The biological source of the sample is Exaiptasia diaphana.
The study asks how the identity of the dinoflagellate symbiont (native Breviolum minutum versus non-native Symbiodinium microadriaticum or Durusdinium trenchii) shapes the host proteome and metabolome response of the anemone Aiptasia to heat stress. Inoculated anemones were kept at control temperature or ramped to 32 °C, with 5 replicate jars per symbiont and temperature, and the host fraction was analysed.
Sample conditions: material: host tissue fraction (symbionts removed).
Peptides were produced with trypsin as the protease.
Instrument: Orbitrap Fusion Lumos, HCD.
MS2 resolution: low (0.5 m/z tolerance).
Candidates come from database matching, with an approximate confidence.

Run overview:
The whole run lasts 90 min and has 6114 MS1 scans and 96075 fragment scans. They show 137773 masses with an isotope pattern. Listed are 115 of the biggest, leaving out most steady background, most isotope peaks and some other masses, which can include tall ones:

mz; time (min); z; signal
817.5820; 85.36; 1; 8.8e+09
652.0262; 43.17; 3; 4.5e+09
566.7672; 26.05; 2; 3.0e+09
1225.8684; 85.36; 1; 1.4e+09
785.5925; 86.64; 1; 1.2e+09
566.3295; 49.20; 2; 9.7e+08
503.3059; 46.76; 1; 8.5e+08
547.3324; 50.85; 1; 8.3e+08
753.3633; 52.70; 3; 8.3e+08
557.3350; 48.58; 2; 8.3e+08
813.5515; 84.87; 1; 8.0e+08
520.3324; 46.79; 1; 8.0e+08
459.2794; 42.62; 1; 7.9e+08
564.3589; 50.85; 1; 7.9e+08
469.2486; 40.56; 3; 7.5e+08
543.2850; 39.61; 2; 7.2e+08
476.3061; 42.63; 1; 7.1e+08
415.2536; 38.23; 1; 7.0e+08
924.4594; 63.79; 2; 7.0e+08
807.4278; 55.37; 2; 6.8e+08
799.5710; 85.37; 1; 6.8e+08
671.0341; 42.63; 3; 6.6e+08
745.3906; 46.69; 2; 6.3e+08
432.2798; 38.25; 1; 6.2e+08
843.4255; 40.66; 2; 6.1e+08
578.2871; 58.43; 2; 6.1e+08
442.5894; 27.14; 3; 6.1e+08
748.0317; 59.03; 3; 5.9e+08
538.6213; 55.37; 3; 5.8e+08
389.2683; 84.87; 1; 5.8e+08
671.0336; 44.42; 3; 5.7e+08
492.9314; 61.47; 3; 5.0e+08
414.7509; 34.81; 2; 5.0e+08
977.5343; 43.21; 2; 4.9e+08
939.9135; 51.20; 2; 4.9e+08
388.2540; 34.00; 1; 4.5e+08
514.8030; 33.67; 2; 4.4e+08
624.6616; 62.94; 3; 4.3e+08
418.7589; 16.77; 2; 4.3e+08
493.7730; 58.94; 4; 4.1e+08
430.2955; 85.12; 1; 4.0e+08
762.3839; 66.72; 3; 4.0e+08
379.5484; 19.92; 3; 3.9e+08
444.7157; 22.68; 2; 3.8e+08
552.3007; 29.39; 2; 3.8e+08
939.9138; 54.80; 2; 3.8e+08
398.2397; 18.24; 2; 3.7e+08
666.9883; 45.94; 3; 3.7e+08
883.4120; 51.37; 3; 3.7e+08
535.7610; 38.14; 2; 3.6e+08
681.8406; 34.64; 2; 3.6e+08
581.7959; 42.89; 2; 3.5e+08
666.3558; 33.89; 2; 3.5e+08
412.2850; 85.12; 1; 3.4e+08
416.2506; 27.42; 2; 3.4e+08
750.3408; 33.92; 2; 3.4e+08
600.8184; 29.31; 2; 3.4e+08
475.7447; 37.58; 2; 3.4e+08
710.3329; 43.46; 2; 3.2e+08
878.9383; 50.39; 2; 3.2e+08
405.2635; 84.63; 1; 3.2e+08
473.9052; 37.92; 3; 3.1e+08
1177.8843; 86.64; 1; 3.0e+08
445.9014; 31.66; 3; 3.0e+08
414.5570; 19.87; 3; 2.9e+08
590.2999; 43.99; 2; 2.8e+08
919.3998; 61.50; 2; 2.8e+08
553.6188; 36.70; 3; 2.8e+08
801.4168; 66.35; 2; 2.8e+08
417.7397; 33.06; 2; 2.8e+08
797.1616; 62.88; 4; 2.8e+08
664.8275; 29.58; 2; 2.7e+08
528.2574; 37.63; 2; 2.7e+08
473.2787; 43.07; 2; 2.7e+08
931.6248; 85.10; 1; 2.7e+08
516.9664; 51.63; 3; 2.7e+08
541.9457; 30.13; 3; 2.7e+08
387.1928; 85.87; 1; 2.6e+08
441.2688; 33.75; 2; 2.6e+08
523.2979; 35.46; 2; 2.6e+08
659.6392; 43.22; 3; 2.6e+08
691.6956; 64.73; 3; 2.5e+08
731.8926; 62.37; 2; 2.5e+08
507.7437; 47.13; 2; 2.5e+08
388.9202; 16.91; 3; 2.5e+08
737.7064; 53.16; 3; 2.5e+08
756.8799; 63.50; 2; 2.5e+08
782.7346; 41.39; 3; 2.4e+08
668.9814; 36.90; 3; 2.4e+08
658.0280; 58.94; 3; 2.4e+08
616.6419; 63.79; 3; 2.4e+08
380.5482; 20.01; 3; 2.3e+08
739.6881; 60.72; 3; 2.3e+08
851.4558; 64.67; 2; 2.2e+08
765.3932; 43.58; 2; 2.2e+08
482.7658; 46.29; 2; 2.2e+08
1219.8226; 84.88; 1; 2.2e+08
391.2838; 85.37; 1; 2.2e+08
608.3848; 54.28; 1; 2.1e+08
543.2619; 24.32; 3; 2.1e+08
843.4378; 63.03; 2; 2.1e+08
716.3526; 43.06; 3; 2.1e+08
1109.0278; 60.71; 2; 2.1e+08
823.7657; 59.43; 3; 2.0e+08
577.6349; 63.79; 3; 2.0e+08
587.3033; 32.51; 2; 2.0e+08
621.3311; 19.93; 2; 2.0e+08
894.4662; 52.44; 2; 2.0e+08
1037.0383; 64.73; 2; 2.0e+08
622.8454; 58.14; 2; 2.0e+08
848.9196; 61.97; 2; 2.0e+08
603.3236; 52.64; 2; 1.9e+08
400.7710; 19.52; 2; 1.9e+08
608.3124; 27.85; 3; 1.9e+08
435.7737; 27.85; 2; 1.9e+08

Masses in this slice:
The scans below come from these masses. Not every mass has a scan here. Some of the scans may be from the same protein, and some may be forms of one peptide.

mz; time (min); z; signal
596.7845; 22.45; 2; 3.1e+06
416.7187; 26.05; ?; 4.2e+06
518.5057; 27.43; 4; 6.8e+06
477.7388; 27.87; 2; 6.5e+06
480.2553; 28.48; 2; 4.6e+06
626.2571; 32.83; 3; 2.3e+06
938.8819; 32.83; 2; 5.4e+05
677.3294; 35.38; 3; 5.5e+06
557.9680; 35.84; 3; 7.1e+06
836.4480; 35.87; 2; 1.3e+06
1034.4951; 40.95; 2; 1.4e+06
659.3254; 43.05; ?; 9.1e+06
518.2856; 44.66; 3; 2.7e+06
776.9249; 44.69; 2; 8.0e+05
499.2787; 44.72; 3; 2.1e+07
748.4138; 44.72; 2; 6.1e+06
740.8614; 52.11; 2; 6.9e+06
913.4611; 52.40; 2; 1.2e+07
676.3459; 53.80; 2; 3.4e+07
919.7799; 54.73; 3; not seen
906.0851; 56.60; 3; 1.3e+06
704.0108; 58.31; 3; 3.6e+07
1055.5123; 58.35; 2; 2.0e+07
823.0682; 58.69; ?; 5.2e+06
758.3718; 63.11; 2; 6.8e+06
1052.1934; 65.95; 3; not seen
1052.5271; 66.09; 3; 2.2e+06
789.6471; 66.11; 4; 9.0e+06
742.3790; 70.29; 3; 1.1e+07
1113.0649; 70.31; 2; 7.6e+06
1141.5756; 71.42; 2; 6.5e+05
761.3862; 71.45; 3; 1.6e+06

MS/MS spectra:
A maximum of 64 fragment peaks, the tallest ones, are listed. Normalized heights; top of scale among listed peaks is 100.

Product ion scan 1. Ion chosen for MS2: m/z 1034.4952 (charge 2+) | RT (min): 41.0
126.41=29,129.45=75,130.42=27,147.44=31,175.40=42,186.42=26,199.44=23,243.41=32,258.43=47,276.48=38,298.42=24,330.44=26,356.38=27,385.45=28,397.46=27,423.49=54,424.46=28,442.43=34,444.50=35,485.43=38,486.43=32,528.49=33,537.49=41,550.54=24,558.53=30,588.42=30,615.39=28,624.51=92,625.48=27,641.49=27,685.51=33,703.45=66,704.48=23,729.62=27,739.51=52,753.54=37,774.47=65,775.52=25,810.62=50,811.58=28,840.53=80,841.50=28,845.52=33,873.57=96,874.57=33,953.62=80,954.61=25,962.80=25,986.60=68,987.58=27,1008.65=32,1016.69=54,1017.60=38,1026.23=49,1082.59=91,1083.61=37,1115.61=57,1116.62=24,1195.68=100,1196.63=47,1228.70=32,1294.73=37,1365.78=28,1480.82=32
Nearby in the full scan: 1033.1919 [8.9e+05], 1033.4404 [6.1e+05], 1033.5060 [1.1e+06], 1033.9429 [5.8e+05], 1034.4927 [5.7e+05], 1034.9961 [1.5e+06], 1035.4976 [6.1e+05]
Explained peaks: 147.44 y1, 276.48 y2, 385.45 b5-H2O, 423.49 y3, 442.43 b6-H2O, 537.49 y4, 558.53 b12++, 588.42 b7, 624.51 y5, 625.48 y5 iso1, 685.51 b8-H2O, 703.45 b8, 704.48 b8 iso1, 739.51 y6, 774.47 b9, 775.52 b9 iso1, 840.53 y7, 841.50 y7 iso1, 873.57 b10, 874.57 b10 iso1, 953.62 y8, 954.61 y8 iso1, 962.80 y19++, 986.60 b11, 987.58 b11 iso1, 1082.59 y9, 1083.61 y9 iso1, 1115.61 b12, 1116.62 b12 iso1, 1195.68 y10, 1196.63 y10 iso1, 1228.70 b13, 1294.73 y11, 1365.78 y12, 1480.82 y13
Plausible peptides:
  [Carbamidomethyl]-SGGSGGKDAVIELTDSNFEK (0.35)
Protein: protein disulfide-isomerase (A0A913WX66), if the peptide is right

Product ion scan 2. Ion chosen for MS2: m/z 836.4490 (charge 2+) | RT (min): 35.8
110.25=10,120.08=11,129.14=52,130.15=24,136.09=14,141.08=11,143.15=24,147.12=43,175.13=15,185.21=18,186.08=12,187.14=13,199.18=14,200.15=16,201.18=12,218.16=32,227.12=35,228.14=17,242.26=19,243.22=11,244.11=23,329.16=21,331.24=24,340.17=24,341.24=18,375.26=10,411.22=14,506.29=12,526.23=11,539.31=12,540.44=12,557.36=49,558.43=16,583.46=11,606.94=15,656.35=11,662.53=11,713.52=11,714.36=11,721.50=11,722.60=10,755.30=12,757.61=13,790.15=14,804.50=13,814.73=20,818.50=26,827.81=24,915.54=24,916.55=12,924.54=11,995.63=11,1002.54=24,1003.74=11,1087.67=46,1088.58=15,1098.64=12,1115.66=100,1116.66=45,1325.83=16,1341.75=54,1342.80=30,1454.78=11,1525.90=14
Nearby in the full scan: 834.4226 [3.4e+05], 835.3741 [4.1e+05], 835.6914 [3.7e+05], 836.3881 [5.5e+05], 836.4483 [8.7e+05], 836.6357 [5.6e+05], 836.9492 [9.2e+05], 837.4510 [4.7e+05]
Explained peaks: 129.14 y1-H2O, 147.12 y1, 200.15 y2-H2O, 218.16 y2 or a3, 329.16 b4-H2O, 331.24 y3, 539.31 b6-H2O, 557.36 y5 or b6, 713.52 b7, 757.61 y7, 915.54 b9, 916.55 b9 iso1, 1002.54 b10, 1087.67 a11, 1098.64 b11-NH3 or y10-NH3, 1115.66 y10, 1116.66 y10 iso1, 1325.83 y12, 1341.75 b13, 1342.80 b13 iso1, 1454.78 b14, 1525.90 b15
Plausible peptides:
  GSTTPLRSDSLPELAK (0.99)
Protein: protein disulfide-isomerase (A0A913WX66)

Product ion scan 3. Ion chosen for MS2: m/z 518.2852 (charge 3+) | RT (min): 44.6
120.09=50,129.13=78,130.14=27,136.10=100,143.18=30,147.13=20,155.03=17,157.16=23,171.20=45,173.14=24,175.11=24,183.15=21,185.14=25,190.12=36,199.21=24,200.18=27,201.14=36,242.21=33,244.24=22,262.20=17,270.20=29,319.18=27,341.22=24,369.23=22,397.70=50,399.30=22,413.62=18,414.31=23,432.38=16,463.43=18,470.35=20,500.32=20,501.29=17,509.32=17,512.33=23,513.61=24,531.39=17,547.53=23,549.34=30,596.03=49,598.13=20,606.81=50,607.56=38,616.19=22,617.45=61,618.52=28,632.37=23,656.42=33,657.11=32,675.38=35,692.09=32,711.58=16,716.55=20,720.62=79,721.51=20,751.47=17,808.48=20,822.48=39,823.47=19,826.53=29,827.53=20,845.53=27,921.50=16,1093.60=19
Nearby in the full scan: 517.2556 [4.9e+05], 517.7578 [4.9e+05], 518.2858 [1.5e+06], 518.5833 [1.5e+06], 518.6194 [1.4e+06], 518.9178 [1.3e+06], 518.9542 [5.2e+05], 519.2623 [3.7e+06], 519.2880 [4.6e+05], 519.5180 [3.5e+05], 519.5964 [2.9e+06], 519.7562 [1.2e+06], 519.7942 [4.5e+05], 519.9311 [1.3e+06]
Explained peaks: 143.18 a2, 157.16 y1-H2O, 171.20 b2, 175.11 y1, 242.21 b3, 244.24 y2-H2O, 262.20 y2, 319.18 y3, 341.22 b4, 432.38 y4, 463.43 y8++, 509.32 b6-H2O, 531.39 y5, 549.34 y10++, 606.81 y11++, 632.37 y6, 656.42 y12++, 692.09 y13++, 720.62 y14++, 826.53 y7, 827.53 y7 iso1, 921.50 b9
Plausible peptides:
  LGAVDATVH[Carbamidomethyl]TVLGSR (0.90)
Protein: protein disulfide-isomerase (A0A913WX66)

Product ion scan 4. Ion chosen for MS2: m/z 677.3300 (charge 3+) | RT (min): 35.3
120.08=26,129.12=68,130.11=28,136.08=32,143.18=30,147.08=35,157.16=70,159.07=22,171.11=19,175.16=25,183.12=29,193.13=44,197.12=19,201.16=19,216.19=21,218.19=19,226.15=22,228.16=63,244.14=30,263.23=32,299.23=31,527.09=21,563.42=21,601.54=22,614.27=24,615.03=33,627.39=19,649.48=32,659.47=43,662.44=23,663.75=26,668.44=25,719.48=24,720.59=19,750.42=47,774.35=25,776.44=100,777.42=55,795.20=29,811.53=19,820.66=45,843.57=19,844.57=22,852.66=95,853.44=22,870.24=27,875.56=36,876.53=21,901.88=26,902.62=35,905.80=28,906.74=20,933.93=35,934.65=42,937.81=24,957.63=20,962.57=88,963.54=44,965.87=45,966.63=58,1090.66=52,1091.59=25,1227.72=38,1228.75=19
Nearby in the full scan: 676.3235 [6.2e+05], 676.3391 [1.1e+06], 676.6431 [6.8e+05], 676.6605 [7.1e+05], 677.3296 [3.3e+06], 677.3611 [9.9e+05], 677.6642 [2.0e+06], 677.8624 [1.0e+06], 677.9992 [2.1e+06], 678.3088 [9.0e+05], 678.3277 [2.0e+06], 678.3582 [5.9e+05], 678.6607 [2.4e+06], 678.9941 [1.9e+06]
Explained peaks: 129.12 a2, 136.08 immonium Y, 157.16 b2, 175.16 y1, 228.16 b3, 614.27 y11++, 662.44 y5, 663.75 y12++, 719.48 y6, 776.44 y7, 777.42 y7 iso1, 795.20 y14++, 843.57 y15-H2O++, 852.66 y15++, 875.56 y8, 876.53 y8 iso1, 901.88 y16++, 937.81 y17++, 962.57 y9, 963.54 y9 iso1, 965.87 y18++, 1090.66 y10, 1091.59 y10 iso1, 1227.72 y11, 1228.75 y11 iso1
Plausible peptides:
  VGAVDM[Oxidation]DVHQSVGGPYNIR (0.99)
Protein: protein disulfide-isomerase (A0A913WX66)

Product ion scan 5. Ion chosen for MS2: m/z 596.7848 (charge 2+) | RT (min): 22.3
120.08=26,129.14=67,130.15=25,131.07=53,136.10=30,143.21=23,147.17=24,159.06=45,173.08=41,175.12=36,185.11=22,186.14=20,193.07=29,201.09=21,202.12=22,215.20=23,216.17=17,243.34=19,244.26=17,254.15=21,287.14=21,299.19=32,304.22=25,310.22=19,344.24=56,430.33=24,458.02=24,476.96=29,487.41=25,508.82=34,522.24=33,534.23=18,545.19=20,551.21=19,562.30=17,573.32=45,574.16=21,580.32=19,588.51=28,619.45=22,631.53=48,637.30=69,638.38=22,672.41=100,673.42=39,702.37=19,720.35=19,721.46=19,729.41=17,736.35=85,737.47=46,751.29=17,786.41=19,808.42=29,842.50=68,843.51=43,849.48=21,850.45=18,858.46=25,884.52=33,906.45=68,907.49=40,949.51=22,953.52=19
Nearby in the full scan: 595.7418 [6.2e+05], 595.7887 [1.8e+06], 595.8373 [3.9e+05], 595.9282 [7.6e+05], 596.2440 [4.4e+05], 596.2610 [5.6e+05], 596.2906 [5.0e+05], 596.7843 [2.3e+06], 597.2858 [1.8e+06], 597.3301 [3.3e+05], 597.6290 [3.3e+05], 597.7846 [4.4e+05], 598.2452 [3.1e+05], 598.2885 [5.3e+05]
Explained peaks: 131.07 a2, 159.06 b2, 175.12 y1, 287.14 b3, 304.22 y2-H2O, 344.24 b4, 522.24 y4, 637.30 y5, 638.38 y5 iso1, 736.35 y6, 737.47 y6 iso1, 849.48 y7, 906.45 y8, 907.49 y8 iso1
Plausible peptides:
  SAQGIVDEAM[Oxidation]R (0.95)
Protein: protein disulfide-isomerase (A0A913WX66)

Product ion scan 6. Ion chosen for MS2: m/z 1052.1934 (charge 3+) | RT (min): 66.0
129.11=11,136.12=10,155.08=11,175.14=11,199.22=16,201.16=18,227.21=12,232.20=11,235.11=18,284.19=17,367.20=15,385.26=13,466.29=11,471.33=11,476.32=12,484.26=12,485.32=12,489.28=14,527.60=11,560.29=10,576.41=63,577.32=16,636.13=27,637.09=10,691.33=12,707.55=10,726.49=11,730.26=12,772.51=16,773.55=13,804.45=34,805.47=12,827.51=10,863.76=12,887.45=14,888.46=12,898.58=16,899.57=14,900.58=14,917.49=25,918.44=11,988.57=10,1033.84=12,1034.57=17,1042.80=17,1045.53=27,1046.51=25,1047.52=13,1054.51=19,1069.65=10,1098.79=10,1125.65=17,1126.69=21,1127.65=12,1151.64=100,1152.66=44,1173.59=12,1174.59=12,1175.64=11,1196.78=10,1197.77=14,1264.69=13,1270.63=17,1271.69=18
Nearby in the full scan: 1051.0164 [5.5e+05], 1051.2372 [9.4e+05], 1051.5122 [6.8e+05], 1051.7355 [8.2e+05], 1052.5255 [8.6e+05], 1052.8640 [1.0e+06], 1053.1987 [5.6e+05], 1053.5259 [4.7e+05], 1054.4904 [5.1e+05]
Explained peaks: 175.14 y1, 199.22 a2, 227.21 b2, 232.20 y2, 489.28 y5, 576.41 y6, 577.32 y6 iso1, 691.33 y7, 804.45 y8, 805.47 y8 iso1, 827.51 b7-H2O, 917.49 y9, 918.44 y9 iso1, 1054.51 y10, 1151.64 y11, 1152.66 y11 iso1, 1264.69 y12
Plausible peptides:
  ILTENC[Carbamidomethyl]NDKPLC[Carbamidomethyl]VVSFLPHILDSGAEGR (0.90)
Protein: protein disulfide-isomerase (A0A913WX66)

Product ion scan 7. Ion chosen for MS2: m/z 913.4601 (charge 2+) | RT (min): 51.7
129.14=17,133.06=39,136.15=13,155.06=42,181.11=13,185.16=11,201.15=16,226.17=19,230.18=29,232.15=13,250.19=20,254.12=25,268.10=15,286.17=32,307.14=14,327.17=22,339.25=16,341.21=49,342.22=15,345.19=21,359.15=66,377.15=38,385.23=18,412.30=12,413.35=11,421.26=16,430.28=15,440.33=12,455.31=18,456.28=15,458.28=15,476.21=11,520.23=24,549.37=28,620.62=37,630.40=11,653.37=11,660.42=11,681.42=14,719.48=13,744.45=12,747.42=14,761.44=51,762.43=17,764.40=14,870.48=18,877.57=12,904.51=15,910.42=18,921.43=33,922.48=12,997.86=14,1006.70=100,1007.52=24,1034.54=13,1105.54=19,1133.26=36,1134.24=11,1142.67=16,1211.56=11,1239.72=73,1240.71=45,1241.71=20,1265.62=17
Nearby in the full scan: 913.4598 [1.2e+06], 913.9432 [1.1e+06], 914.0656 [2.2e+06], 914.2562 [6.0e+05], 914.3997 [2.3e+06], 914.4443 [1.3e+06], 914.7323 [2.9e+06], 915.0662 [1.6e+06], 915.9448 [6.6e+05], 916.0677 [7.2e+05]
Explained peaks: 129.14 y1-H2O, 230.18 a3, 327.17 b4-H2O, 345.19 b4, 430.28 a5, 440.33 b5-H2O, 458.28 b5, 476.21 y4, 620.62 y11++, 904.51 parent-H2O++, 910.42 b9, 1142.67 y10, 1239.72 y11, 1240.71 y11 iso1
Plausible peptides:
  AADSIEPPEIQQAIESK (0.90)
Protein: protein disulfide-isomerase (A0A913WX66)

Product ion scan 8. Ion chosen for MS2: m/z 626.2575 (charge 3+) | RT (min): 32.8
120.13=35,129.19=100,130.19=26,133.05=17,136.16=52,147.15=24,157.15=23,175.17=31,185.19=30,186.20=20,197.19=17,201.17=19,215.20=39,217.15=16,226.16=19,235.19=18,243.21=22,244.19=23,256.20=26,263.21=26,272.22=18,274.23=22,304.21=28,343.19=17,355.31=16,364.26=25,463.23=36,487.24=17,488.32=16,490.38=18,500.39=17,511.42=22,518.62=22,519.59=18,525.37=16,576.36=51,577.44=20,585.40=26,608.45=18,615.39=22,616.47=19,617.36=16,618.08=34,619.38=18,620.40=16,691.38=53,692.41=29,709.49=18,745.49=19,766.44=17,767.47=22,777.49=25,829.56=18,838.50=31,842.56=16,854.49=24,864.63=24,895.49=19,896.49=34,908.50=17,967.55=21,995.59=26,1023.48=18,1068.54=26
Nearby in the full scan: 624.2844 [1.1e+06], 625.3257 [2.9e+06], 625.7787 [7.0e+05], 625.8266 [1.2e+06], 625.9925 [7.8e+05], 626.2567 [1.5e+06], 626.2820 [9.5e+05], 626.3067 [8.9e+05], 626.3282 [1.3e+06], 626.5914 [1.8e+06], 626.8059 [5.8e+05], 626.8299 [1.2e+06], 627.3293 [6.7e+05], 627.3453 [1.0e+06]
Explained peaks: 120.13 immonium F, 136.16 immonium Y, 157.15 y1-H2O, 175.17 y1, 226.16 b2-H2O, 244.19 b2, 463.23 y3, 487.24 b4, 576.36 y4, 577.44 y4 iso1, 691.38 y5, 692.41 y5 iso1, 854.49 y6, 908.50 b7, 1023.48 b8
Plausible peptides:
  DKENFC[Carbamidomethyl]NDYDLC[Carbamidomethyl]QR (0.99)
Protein: Uncharacterized protein (A0A913XLT8)

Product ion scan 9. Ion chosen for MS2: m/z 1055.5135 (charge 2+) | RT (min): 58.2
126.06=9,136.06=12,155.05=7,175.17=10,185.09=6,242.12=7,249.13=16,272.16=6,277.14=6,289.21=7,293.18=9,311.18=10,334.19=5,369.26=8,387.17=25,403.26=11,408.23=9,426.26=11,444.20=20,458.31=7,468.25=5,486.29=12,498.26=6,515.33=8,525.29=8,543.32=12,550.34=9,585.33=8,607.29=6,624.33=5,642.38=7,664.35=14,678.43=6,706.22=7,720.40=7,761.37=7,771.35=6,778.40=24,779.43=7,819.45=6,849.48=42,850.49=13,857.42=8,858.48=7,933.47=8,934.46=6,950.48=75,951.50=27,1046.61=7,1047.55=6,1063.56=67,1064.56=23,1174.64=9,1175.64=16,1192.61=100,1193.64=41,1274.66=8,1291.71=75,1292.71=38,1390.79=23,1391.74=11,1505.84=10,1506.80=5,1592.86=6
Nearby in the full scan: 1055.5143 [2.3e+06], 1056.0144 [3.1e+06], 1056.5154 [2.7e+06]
Explained peaks: 136.06 immonium Y, 175.17 y1, 249.13 a2, 272.16 y2-NH3, 277.14 b2, 289.21 y2, 334.19 b3, 403.26 y3, 550.34 y4, 664.35 y5, 720.40 b7, 761.37 y6-NH3, 778.40 y6, 779.43 y6 iso1, 819.45 b8, 849.48 y7, 850.49 y7 iso1, 933.47 y8-NH3, 934.46 y8-NH3 iso1, 950.48 y8, 951.50 y8 iso1, 1047.55 b10, 1063.56 y9, 1064.56 y9 iso1, 1174.64 y10-H2O, 1175.64 y10-NH3, 1192.61 y10, 1193.64 y10 iso1, 1274.66 y11-NH3, 1291.71 y11, 1292.71 y11 iso1, 1390.79 y12, 1391.74 y12 iso1, 1505.84 y13, 1506.80 y13 iso1, 1592.86 y14
Plausible peptides:
  LYGPSSDVVELTANNFNNR (0.99)
Protein: protein disulfide-isomerase (A0A913WX66)

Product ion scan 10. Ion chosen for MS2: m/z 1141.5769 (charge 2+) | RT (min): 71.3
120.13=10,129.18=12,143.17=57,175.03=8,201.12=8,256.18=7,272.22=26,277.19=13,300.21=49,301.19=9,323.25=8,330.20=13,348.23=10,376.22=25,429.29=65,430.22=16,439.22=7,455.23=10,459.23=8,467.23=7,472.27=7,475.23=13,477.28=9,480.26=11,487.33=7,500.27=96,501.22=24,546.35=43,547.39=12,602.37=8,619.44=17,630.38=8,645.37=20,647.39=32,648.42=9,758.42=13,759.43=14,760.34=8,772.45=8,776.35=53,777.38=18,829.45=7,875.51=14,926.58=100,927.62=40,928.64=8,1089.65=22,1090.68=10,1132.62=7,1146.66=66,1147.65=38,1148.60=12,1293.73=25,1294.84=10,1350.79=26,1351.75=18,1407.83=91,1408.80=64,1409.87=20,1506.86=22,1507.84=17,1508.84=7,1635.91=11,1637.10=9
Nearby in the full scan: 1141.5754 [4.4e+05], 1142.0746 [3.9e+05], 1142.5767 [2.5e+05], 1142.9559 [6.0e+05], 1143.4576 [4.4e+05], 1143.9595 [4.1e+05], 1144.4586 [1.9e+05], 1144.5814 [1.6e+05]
Explained peaks: 120.13 immonium F, 143.17 a1, 175.03 y1, 272.22 a2, 300.21 b2, 376.22 y3, 429.29 b3, 430.22 b3 iso1, 472.27 a4, 475.23 y4, 500.27 b4, 501.22 b4 iso1, 546.35 y5, 547.39 y5 iso1, 619.44 a5, 645.37 y6, 647.39 b5, 648.42 b5 iso1, 758.42 b6-H2O or y7, 776.35 b6, 777.38 b6 iso1, 829.45 y8, 875.51 b7, 926.58 y9, 927.62 y9 iso1, 1089.65 y10, 1090.68 y10 iso1, 1132.62 parent-H2O++, 1146.66 y11, 1147.65 y11 iso1, 1293.73 y12, 1294.84 y12 iso1, 1350.79 y13, 1351.75 y13 iso1, 1407.83 y14, 1408.80 y14 iso1, 1506.86 y15, 1507.84 y15 iso1, 1635.91 y16, 1637.10 y16 iso1
Plausible peptides:
  [Carbamidomethyl]-LEEAFEVGGFGYPALVAVNSR (0.65)
  LE[Carbamidomethyl]EAFEVGGFGYPALVAVNSR (0.05)
The site of the modification is ambiguous.
Protein: protein disulfide-isomerase (A0A913WX66), if the peptide is right

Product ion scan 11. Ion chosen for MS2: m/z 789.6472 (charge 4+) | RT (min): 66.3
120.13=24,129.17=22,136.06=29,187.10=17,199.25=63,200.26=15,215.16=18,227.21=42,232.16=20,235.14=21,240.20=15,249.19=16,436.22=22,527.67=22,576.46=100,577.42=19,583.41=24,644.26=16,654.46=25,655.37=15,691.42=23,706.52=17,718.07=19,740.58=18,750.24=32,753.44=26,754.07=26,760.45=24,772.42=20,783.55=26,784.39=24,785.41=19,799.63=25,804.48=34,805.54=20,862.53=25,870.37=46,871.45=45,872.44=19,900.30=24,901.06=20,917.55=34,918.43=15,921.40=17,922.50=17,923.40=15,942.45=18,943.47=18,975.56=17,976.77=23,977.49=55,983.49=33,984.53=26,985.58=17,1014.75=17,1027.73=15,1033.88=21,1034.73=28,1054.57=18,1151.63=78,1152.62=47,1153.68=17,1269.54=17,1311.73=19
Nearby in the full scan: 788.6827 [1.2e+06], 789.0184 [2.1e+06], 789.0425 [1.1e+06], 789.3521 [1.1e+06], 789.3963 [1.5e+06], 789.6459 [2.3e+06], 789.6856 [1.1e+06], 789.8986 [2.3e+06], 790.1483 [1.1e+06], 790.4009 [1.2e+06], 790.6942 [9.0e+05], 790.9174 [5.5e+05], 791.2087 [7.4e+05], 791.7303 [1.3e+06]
Explained peaks: 120.13 immonium F, 199.25 a2, 215.16 y2-NH3, 227.21 b2, 232.16 y2, 576.46 y6 or y11++, 691.42 y7, 706.52 y13++, 750.24 y14++, 799.63 y15++, 804.48 y8, 805.54 y8 iso1, 900.30 y24+++, 917.55 y9, 918.43 y9 iso1, 942.45 b8-H2O, 943.47 b8-NH3 or y25+++, 975.56 b26+++, 1014.75 y27+++, 1054.57 y10, 1151.63 y11, 1152.62 y11 iso1
Plausible peptides:
  ILTENC[Carbamidomethyl]NDKPLC[Carbamidomethyl]VVSFLPHILDSGAEGR with an M+1 precursor (0.99)
Protein: protein disulfide-isomerase (A0A913WX66)

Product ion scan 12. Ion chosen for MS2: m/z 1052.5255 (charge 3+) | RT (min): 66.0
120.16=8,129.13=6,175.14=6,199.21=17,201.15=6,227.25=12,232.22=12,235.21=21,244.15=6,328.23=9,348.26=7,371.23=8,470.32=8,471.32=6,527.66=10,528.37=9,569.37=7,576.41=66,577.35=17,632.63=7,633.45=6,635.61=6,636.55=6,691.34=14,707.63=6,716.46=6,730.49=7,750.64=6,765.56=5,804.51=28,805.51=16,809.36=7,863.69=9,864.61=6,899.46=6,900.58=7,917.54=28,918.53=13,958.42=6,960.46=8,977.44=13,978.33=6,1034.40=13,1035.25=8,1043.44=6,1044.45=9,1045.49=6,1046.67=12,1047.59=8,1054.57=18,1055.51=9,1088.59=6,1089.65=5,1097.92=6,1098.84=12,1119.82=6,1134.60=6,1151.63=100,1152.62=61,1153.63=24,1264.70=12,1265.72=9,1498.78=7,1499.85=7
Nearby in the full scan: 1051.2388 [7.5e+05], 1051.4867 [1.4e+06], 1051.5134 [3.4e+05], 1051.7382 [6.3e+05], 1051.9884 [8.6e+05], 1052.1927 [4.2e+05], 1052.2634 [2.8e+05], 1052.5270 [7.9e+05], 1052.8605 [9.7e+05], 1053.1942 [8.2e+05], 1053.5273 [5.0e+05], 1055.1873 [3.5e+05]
Explained peaks: 120.16 immonium F, 175.14 y1, 199.21 a2, 227.25 b2, 232.22 y2, 328.23 b3, 576.41 y6, 577.35 y6 iso1, 691.34 y7, 804.51 y8, 805.51 y8 iso1, 863.69 b15-H2O++, 899.46 y9-H2O, 917.54 y9, 918.53 y9 iso1, 960.46 b8, 1034.40 y19++, 1054.57 y10, 1055.51 y10 iso1, 1088.59 b9, 1089.65 b9 iso1, 1119.82 b19++, 1134.60 y11-NH3, 1151.63 y11, 1152.62 y11 iso1, 1264.70 y12, 1265.72 y12 iso1, 1498.78 y14, 1499.85 y14 iso1
Plausible peptides:
  ILTENC[Carbamidomethyl]NDKPLC[Carbamidomethyl]VVSFLPHILDSGAEGR with an M+1 precursor (0.98)
Protein: protein disulfide-isomerase (A0A913WX66)

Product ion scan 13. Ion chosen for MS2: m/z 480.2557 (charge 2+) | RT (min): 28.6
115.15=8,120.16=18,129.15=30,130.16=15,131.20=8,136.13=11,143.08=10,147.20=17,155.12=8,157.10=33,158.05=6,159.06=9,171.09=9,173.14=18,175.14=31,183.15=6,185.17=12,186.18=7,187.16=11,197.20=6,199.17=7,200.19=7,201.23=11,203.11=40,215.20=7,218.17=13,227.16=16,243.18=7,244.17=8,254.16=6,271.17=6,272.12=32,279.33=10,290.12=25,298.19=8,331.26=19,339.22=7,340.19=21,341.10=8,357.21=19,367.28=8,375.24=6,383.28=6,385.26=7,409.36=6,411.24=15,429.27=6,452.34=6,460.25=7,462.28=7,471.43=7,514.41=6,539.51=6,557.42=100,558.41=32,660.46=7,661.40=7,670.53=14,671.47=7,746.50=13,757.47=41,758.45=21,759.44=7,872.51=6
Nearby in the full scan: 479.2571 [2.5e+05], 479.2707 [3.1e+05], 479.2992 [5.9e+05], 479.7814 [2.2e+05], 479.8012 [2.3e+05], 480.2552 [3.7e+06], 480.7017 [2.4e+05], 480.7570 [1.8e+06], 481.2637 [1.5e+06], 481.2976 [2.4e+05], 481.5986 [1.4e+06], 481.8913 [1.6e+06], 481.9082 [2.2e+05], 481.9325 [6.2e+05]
Relative to scan 2, the neutral mass is about 712.39 Da lighter. The peaks in common include that scan's y1, y3 and y7. Moved by the same mass: scan 2's b9 to 203.11 (b2 here), b10 to 290.12 (b3 here).
Explained peaks: 129.15 y1-H2O, 147.20 y1, 175.14 a2, 185.17 b2-H2O, 200.19 y2-H2O, 201.23 y2-NH3, 203.11 b2, 218.17 y2, 272.12 b3-H2O, 279.33 y5++, 290.12 b3, 331.26 y3, 375.24 a4, 385.26 b4-H2O, 460.25 y4, 471.43 parent-H2O++, 557.42 y5, 558.41 y5 iso1, 670.53 y6, 671.47 y6 iso1, 757.47 y7, 758.45 y7 iso1, 872.51 y8
Plausible peptides:
  SDSLPELAK (0.99)
Protein: protein disulfide-isomerase (A0A913WX66)

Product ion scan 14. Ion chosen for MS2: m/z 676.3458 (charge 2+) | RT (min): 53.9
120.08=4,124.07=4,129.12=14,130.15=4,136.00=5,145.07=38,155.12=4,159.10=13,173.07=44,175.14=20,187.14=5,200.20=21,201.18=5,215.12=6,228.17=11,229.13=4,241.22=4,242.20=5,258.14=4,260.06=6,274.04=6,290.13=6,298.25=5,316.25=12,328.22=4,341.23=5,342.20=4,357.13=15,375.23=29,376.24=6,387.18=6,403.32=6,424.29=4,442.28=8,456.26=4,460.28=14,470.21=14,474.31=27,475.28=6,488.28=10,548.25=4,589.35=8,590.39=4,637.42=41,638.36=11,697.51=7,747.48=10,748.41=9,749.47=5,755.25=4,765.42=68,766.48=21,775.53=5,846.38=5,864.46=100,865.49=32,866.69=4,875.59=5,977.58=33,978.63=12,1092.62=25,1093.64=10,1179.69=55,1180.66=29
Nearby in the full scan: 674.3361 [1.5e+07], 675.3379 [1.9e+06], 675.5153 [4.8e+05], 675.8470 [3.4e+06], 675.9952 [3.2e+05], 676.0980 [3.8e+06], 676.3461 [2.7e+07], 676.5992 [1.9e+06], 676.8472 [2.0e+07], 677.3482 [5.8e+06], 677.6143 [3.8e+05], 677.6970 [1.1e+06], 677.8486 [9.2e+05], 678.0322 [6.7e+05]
Explained peaks: 136.00 immonium Y, 145.07 a2, 155.12 b2-H2O, 173.07 b2, 175.14 y1, 242.20 b3-H2O, 260.06 b3, 290.13 y2, 357.13 b4-H2O, 375.23 b4, 376.24 b4 iso1, 403.32 y3, 456.26 y4-H2O, 460.28 a5, 470.21 b5-H2O, 474.31 y4, 475.28 y4 iso1, 488.28 b5, 637.42 y5, 638.36 y5 iso1, 697.51 b7-H2O, 747.48 y6-H2O, 765.42 y6, 766.48 y6 iso1, 864.46 y7, 865.49 y7 iso1, 977.58 y8, 978.63 y8 iso1, 1092.62 y9, 1093.64 y9 iso1, 1179.69 y10, 1180.66 y10 iso1
Plausible peptides:
  TASDIVQYALDR (0.99)
Protein: protein disulfide-isomerase (A0A913WX66)

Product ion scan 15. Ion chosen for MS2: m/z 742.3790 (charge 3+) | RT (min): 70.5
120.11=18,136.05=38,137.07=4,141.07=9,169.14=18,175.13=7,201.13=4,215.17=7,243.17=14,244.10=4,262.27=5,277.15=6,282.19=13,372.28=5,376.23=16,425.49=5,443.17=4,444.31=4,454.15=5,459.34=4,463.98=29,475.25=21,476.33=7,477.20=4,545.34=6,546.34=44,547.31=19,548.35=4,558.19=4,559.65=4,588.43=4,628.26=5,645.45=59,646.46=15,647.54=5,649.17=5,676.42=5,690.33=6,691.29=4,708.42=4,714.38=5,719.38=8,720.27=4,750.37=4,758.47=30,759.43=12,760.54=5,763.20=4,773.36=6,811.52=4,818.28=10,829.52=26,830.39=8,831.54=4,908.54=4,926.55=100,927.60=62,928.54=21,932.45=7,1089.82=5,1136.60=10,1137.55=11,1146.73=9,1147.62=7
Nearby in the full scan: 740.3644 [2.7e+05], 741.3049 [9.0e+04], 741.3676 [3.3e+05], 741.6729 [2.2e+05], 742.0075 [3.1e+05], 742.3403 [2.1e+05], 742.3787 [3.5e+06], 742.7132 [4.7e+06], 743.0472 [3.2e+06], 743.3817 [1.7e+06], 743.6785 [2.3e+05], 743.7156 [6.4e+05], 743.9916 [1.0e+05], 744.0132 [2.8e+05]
Explained peaks: 120.11 immonium F, 136.05 immonium Y, 175.13 y1, 215.17 a2, 243.17 b2, 262.27 y2, 372.28 b3, 376.23 y3, 443.17 b4, 463.98 y9++, 475.25 y4, 476.33 y4 iso1, 545.34 y10++, 546.34 y5, 547.31 y5 iso1, 645.45 y6, 646.46 y6 iso1, 719.38 b6, 720.27 b6 iso1, 758.47 y7, 759.43 y7 iso1, 811.52 y8-H2O, 818.28 b7 or y16++, 829.52 y8, 830.39 y8 iso1, 908.54 y9-H2O, 926.55 y9, 932.45 b9, 1136.60 b11, 1146.73 y11, 1147.62 y11 iso1
Plausible peptides:
  LEEAFEVGGFGYPALVAVNSR (0.99)
Protein: protein disulfide-isomerase (A0A913WX66)

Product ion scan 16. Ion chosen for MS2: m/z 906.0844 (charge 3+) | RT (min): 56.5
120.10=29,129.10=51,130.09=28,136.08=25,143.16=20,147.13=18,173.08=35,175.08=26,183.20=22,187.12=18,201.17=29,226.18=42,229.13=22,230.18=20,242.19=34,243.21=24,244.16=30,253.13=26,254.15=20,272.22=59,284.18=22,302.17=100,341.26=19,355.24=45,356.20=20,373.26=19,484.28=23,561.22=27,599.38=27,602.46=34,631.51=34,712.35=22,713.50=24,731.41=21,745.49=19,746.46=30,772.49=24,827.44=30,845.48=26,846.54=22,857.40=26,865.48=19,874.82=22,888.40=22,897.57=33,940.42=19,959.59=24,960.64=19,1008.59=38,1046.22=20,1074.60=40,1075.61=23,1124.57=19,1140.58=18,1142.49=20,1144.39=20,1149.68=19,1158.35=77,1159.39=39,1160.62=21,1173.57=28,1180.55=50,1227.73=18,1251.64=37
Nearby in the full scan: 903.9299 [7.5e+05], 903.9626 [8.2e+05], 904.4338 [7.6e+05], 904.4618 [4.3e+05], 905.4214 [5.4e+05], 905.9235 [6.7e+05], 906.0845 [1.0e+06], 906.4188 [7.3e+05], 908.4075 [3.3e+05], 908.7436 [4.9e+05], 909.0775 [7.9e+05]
Explained peaks: 129.10 y1-H2O, 147.13 y1, 173.08 b2, 284.18 b3-H2O, 302.17 b3, 373.26 a4, 602.46 y5, 713.50 y6-H2O, 731.41 y6, 959.59 y8, 960.64 y8 iso1, 1074.60 y9, 1075.61 y9 iso1, 1158.35 y20++, 1173.57 y10
Plausible peptides:
  DGEVPQEEDIDLSDVDLDEPEKTK with an M+1 precursor (0.99)
Protein: protein disulfide-isomerase (A0A913WX66)

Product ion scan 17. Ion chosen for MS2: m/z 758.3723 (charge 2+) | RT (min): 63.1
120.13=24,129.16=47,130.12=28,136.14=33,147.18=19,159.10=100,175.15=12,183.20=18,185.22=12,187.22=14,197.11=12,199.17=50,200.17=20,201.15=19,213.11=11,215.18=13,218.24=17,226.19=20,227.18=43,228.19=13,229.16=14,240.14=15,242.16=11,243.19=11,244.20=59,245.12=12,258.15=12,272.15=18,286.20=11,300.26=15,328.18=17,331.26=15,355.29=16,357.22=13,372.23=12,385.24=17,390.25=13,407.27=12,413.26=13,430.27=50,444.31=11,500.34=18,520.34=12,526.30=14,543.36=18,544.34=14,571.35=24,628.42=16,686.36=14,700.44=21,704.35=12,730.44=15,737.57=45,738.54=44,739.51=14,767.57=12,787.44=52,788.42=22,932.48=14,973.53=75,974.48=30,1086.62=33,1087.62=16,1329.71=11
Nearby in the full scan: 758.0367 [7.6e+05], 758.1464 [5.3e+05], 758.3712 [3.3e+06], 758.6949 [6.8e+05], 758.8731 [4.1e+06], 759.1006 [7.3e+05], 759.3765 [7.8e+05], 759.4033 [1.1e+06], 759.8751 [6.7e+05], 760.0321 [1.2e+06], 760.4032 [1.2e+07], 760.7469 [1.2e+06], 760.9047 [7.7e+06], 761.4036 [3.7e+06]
Explained peaks: 129.16 y1-H2O, 147.18 y1, 226.19 b2-H2O or y2-H2O, 244.20 y2 or b2, 286.20 y6++, 355.29 y3-NH3, 372.23 y3, 430.27 b3, 500.34 y5, 543.36 b4, 571.35 y6, 700.44 y7, 787.44 y8, 788.42 y8 iso1, 973.53 y9, 974.48 y9 iso1, 1086.62 y10, 1087.62 y10 iso1, 1329.71 y12
Plausible peptides:
  WGWLWSEAGAQPK (0.99)
Protein: protein disulfide-isomerase (A0A913WX66)

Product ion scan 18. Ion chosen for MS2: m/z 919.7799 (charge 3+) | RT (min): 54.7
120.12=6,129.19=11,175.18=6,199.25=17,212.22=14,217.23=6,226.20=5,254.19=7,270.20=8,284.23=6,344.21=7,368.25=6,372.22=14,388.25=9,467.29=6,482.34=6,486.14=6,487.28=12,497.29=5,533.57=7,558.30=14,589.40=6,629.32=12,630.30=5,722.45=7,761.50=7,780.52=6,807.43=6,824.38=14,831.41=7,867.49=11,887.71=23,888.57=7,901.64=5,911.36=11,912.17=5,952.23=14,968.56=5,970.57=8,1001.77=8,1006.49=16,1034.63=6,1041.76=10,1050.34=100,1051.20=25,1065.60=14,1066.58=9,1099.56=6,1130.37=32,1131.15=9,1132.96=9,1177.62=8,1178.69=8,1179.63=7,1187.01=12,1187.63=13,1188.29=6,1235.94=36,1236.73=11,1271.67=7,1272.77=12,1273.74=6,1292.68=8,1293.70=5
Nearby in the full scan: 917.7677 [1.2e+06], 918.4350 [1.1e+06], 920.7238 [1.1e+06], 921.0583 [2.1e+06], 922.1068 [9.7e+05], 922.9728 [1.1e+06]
Explained peaks: 175.18 y1, 217.23 b2, 270.20 b3-H2O, 780.52 y7, 824.38 y22+++, 867.49 y8, 887.71 y16++, 952.23 y17++, 968.56 y9, 1001.77 y18++, 1050.34 y19++, 1065.60 y10, 1066.58 y10 iso1, 1130.37 y20++, 1187.01 y21++, 1235.94 y22++, 1292.68 y12, 1293.70 y12 iso1
Plausible peptides:
  DTAPNC[Carbamidomethyl]PVELRPDLNPTSGIQSYGR (0.99)
Protein: Uncharacterized protein (A0A913WQ40)

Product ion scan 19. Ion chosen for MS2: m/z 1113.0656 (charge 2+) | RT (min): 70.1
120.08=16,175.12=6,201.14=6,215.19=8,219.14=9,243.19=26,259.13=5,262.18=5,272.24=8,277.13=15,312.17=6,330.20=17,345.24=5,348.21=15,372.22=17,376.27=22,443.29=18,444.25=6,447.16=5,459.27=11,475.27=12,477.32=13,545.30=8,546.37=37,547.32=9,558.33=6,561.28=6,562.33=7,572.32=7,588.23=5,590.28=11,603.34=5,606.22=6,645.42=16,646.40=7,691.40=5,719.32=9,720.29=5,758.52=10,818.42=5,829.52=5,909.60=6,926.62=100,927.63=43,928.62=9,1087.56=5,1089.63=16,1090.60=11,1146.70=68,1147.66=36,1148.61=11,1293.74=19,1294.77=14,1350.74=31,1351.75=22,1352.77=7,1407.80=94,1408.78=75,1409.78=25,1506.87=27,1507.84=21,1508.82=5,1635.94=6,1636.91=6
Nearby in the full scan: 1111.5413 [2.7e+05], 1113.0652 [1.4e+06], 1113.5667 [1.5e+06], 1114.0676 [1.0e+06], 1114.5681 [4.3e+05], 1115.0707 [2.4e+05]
Same neutral mass as scan 15, at another charge and at about the same time. Shared peaks include that scan's y4, y5, y6, y7, y8, y9, y10++ and y11.
Explained peaks: 120.08 immonium F, 175.12 y1, 215.19 a2, 243.19 b2, 262.18 y2, 372.22 b3, 376.27 y3, 443.29 b4, 444.25 b4 iso1, 475.27 y4, 545.30 y10++, 546.37 y5, 547.32 y5 iso1, 562.33 a5, 572.32 b5-H2O, 590.28 b5, 645.42 y6, 646.40 y6 iso1, 691.40 a6, 719.32 b6, 720.29 b6 iso1, 758.52 y7, 818.42 b7, 829.52 y8, 909.60 y9-NH3, 926.62 y9, 927.63 y9 iso1, 1089.63 y10, 1090.60 y10 iso1, 1146.70 y11, 1147.66 y11 iso1, 1293.74 y12, 1294.77 y12 iso1, 1350.74 y13, 1351.75 y13 iso1, 1407.80 y14, 1408.78 y14 iso1, 1506.87 y15, 1507.84 y15 iso1, 1635.94 y16, 1636.91 y16 iso1
Plausible peptides:
  LEEAFEVGGFGYPALVAVNSR (0.99)
Protein: protein disulfide-isomerase (A0A913WX66)

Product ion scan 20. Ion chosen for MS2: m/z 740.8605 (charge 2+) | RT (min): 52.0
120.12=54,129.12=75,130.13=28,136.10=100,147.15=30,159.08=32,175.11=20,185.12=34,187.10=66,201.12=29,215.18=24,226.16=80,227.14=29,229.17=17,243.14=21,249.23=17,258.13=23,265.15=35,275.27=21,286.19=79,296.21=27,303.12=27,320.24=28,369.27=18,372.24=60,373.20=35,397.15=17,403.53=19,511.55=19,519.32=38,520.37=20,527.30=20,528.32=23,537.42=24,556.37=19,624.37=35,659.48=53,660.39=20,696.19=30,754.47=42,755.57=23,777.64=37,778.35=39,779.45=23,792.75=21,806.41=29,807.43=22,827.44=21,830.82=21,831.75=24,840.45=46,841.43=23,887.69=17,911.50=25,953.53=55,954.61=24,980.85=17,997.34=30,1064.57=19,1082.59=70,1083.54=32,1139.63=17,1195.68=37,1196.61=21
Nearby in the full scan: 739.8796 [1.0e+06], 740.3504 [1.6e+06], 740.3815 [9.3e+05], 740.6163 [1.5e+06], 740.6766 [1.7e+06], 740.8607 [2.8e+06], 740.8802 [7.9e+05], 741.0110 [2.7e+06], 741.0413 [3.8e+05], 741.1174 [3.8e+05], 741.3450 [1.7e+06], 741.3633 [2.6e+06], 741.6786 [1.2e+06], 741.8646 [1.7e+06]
Explained peaks: 120.12 immonium F, 129.12 y1-H2O, 147.15 y1, 159.08 a2, 187.10 b2, 258.13 a3 or y2-H2O, 286.19 b3, 528.32 b5, 537.42 y4, 624.37 y5, 840.45 y7, 841.43 y7 iso1, 953.53 y8, 954.61 y8 iso1, 1064.57 y9-H2O, 1082.59 y9, 1083.54 y9 iso1, 1195.68 y10, 1196.61 y10 iso1
Plausible peptides:
  DAVIELTDSNFEK (0.99)
Protein: protein disulfide-isomerase (A0A913WX66)

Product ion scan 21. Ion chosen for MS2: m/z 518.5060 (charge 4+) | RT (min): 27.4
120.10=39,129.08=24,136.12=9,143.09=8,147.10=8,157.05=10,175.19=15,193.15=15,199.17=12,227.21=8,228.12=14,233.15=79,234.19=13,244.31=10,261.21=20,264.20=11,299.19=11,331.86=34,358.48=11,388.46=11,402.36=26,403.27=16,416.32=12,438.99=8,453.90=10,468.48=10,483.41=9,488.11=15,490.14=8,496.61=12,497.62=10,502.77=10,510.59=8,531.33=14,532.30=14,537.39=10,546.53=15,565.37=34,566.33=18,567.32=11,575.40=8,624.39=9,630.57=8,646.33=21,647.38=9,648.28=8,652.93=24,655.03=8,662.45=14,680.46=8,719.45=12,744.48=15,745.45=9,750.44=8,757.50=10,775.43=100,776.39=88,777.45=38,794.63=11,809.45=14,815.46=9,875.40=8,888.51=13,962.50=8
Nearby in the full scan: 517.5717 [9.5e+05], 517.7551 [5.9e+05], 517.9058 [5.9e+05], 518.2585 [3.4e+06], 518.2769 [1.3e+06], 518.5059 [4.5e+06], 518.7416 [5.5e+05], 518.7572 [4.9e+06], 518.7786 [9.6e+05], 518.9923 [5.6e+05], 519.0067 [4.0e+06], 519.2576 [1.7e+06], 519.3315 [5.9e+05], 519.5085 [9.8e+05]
Explained peaks: 136.12 immonium Y, 175.19 y1, 228.12 b3, 331.86 y5++, 402.36 y3, 565.37 y4, 662.45 y5, 719.45 y6, 815.46 y14++, 875.40 y8, 962.50 y9
Plausible peptides:
  VGAVDMDVH[Carbamidomethyl]QSVGGPYNIR (0.50)
  VGAVDMD[Carbamidomethyl]VHQSVGGPYNIR (0.10)
  VGAVDM[Carbamidomethyl]DVHQSVGGPYNIR (0.05)
The site of the modification is ambiguous.
Protein: protein disulfide-isomerase (A0A913WX66), if the peptide is right

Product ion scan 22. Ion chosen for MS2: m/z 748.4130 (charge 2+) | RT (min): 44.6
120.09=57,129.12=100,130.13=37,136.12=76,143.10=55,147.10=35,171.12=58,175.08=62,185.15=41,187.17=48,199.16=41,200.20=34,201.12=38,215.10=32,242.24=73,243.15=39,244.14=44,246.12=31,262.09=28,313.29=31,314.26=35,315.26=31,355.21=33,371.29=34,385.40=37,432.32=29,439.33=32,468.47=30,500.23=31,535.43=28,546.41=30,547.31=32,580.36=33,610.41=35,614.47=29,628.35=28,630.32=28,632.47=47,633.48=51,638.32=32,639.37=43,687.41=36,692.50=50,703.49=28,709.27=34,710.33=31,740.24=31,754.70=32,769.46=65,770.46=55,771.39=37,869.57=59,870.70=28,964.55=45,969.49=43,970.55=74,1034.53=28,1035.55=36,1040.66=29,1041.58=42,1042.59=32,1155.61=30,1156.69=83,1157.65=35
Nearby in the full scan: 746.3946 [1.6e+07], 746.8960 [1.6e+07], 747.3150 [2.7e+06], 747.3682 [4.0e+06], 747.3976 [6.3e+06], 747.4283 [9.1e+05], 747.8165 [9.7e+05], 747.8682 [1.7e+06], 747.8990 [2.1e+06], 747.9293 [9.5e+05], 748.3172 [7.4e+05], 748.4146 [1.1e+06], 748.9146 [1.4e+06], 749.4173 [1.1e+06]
Against scan 3, this peptide measures about 57.02 Da lighter. The peaks in common include that scan's b2, b3, y1, y2, y4 and y6. Shifted by that mass: scan 3's y7 to 769.46.
Explained peaks: 143.10 a2, 171.12 b2, 175.08 y1, 242.24 b3, 262.09 y2, 385.40 y7++, 432.32 y4, 614.47 y6-H2O, 628.35 b7, 632.47 y6, 769.46 y7, 969.49 y9, 1040.66 y10, 1155.61 y11
Plausible peptides:
  LGAVDATVHTVLGSR (0.99)
Protein: protein disulfide-isomerase (A0A913WX66)

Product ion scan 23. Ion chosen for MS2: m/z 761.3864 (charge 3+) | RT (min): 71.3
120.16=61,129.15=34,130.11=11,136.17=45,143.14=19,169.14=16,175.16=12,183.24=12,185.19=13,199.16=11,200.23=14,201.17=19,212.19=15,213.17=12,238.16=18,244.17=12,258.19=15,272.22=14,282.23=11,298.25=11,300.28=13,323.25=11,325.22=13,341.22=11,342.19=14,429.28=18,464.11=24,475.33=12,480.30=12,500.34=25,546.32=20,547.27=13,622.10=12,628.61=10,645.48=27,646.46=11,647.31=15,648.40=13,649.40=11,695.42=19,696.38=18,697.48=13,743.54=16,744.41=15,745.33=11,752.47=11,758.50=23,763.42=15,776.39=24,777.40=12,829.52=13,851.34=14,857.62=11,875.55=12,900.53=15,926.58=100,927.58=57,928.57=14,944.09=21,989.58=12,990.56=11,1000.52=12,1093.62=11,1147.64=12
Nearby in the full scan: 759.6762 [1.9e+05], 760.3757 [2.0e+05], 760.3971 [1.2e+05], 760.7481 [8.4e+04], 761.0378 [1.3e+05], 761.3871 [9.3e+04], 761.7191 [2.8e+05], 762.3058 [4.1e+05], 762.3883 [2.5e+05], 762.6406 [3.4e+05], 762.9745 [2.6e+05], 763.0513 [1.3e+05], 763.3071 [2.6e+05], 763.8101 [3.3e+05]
Relative to scan 19, the neutral mass is about 57.02 Da heavier. The peaks in common include scan 19's y1, y4, y5, y6, y7, y8 and y9. Moved by the same mass: scan 19's b2 to 300.28, b3 to 429.28, b4 to 500.34, b5 to 647.31, b6 to 776.39.
Explained peaks: 120.16 immonium F, 136.17 immonium Y, 143.14 a1, 175.16 y1, 238.16 y4++, 244.17 y2-H2O, 272.22 a2, 282.23 b2-H2O, 300.28 b2, 323.25 y6++, 429.28 b3, 475.33 y4, 500.34 b4, 546.32 y5, 645.48 y6, 646.46 y6 iso1, 647.31 b5, 758.50 y7, 776.39 b6, 777.40 b6 iso1, 829.52 y8, 875.55 b7, 926.58 y9, 989.58 b9
Plausible peptides:
  [Carbamidomethyl]-LEEAFEVGGFGYPALVAVNSR (0.70)
Protein: protein disulfide-isomerase (A0A913WX66), if the peptide is right

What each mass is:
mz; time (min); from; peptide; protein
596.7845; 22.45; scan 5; SAQGIVDEAM[Oxidation]R; protein disulfide-isomerase (A0A913WX66)
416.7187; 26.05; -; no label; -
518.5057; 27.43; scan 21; VGAVDMDVH[Carbamidomethyl]QSVGGPYNIR (only a guess); protein disulfide-isomerase (A0A913WX66), if the peptide is right
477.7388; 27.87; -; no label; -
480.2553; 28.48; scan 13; SDSLPELAK; protein disulfide-isomerase (A0A913WX66)
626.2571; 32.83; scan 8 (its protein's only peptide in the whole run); DKENFC[Carbamidomethyl]NDYDLC[Carbamidomethyl]QR; Uncharacterized protein (A0A913XLT8) (rests on one peptide)
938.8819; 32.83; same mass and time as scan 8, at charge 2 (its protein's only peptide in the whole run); DKENFC[Carbamidomethyl]NDYDLC[Carbamidomethyl]QR; Uncharacterized protein (A0A913XLT8) (rests on one peptide)
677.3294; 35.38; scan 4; VGAVDM[Oxidation]DVHQSVGGPYNIR; protein disulfide-isomerase (A0A913WX66)
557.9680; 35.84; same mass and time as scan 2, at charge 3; GSTTPLRSDSLPELAK; protein disulfide-isomerase (A0A913WX66)
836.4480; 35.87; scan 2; GSTTPLRSDSLPELAK; protein disulfide-isomerase (A0A913WX66)
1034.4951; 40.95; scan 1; [Carbamidomethyl]-SGGSGGKDAVIELTDSNFEK (only a guess); protein disulfide-isomerase (A0A913WX66), if the peptide is right
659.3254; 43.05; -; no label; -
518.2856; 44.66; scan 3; LGAVDATVH[Carbamidomethyl]TVLGSR; protein disulfide-isomerase (A0A913WX66)
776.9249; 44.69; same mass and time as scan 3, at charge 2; LGAVDATVH[Carbamidomethyl]TVLGSR; protein disulfide-isomerase (A0A913WX66)
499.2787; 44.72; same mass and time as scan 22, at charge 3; LGAVDATVHTVLGSR; protein disulfide-isomerase (A0A913WX66)
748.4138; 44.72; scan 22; LGAVDATVHTVLGSR; protein disulfide-isomerase (A0A913WX66)
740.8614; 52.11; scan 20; DAVIELTDSNFEK; protein disulfide-isomerase (A0A913WX66)
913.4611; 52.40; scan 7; AADSIEPPEIQQAIESK; protein disulfide-isomerase (A0A913WX66)
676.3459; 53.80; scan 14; TASDIVQYALDR; protein disulfide-isomerase (A0A913WX66)
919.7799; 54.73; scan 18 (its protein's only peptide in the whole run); DTAPNC[Carbamidomethyl]PVELRPDLNPTSGIQSYGR; Uncharacterized protein (A0A913WQ40) (rests on one peptide)
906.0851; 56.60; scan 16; DGEVPQEEDIDLSDVDLDEPEKTK with an M+1 precursor; protein disulfide-isomerase (A0A913WX66)
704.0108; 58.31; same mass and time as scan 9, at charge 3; LYGPSSDVVELTANNFNNR; protein disulfide-isomerase (A0A913WX66)
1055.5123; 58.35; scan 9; LYGPSSDVVELTANNFNNR; protein disulfide-isomerase (A0A913WX66)
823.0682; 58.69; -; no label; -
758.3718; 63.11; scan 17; WGWLWSEAGAQPK; protein disulfide-isomerase (A0A913WX66)
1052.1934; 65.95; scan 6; ILTENC[Carbamidomethyl]NDKPLC[Carbamidomethyl]VVSFLPHILDSGAEGR; protein disulfide-isomerase (A0A913WX66)
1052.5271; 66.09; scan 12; ILTENC[Carbamidomethyl]NDKPLC[Carbamidomethyl]VVSFLPHILDSGAEGR with an M+1 precursor; protein disulfide-isomerase (A0A913WX66)
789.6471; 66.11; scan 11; ILTENC[Carbamidomethyl]NDKPLC[Carbamidomethyl]VVSFLPHILDSGAEGR with an M+1 precursor; protein disulfide-isomerase (A0A913WX66)
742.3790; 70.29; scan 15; LEEAFEVGGFGYPALVAVNSR; protein disulfide-isomerase (A0A913WX66)
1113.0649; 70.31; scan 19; LEEAFEVGGFGYPALVAVNSR; protein disulfide-isomerase (A0A913WX66)
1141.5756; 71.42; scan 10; [Carbamidomethyl]-LEEAFEVGGFGYPALVAVNSR (uncertain); protein disulfide-isomerase (A0A913WX66), if the peptide is right
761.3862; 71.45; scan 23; [Carbamidomethyl]-LEEAFEVGGFGYPALVAVNSR (uncertain); protein disulfide-isomerase (A0A913WX66), if the peptide is right

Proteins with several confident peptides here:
- Scans 2, 3, 4, 5, 6, 7, 9, 11, 12, 13, 14, 15, 16, 17, 19, 20 and 22: 13 peptides of protein disulfide-isomerase (A0A913WX66). These scans cover residues 19-37, 77-95, 118-128, 158-170, 211-225, 255-311, 330-363, 391-406 and 414-437 of its 440 residues. Scans 1, 10, 21 and 23 may belong here too.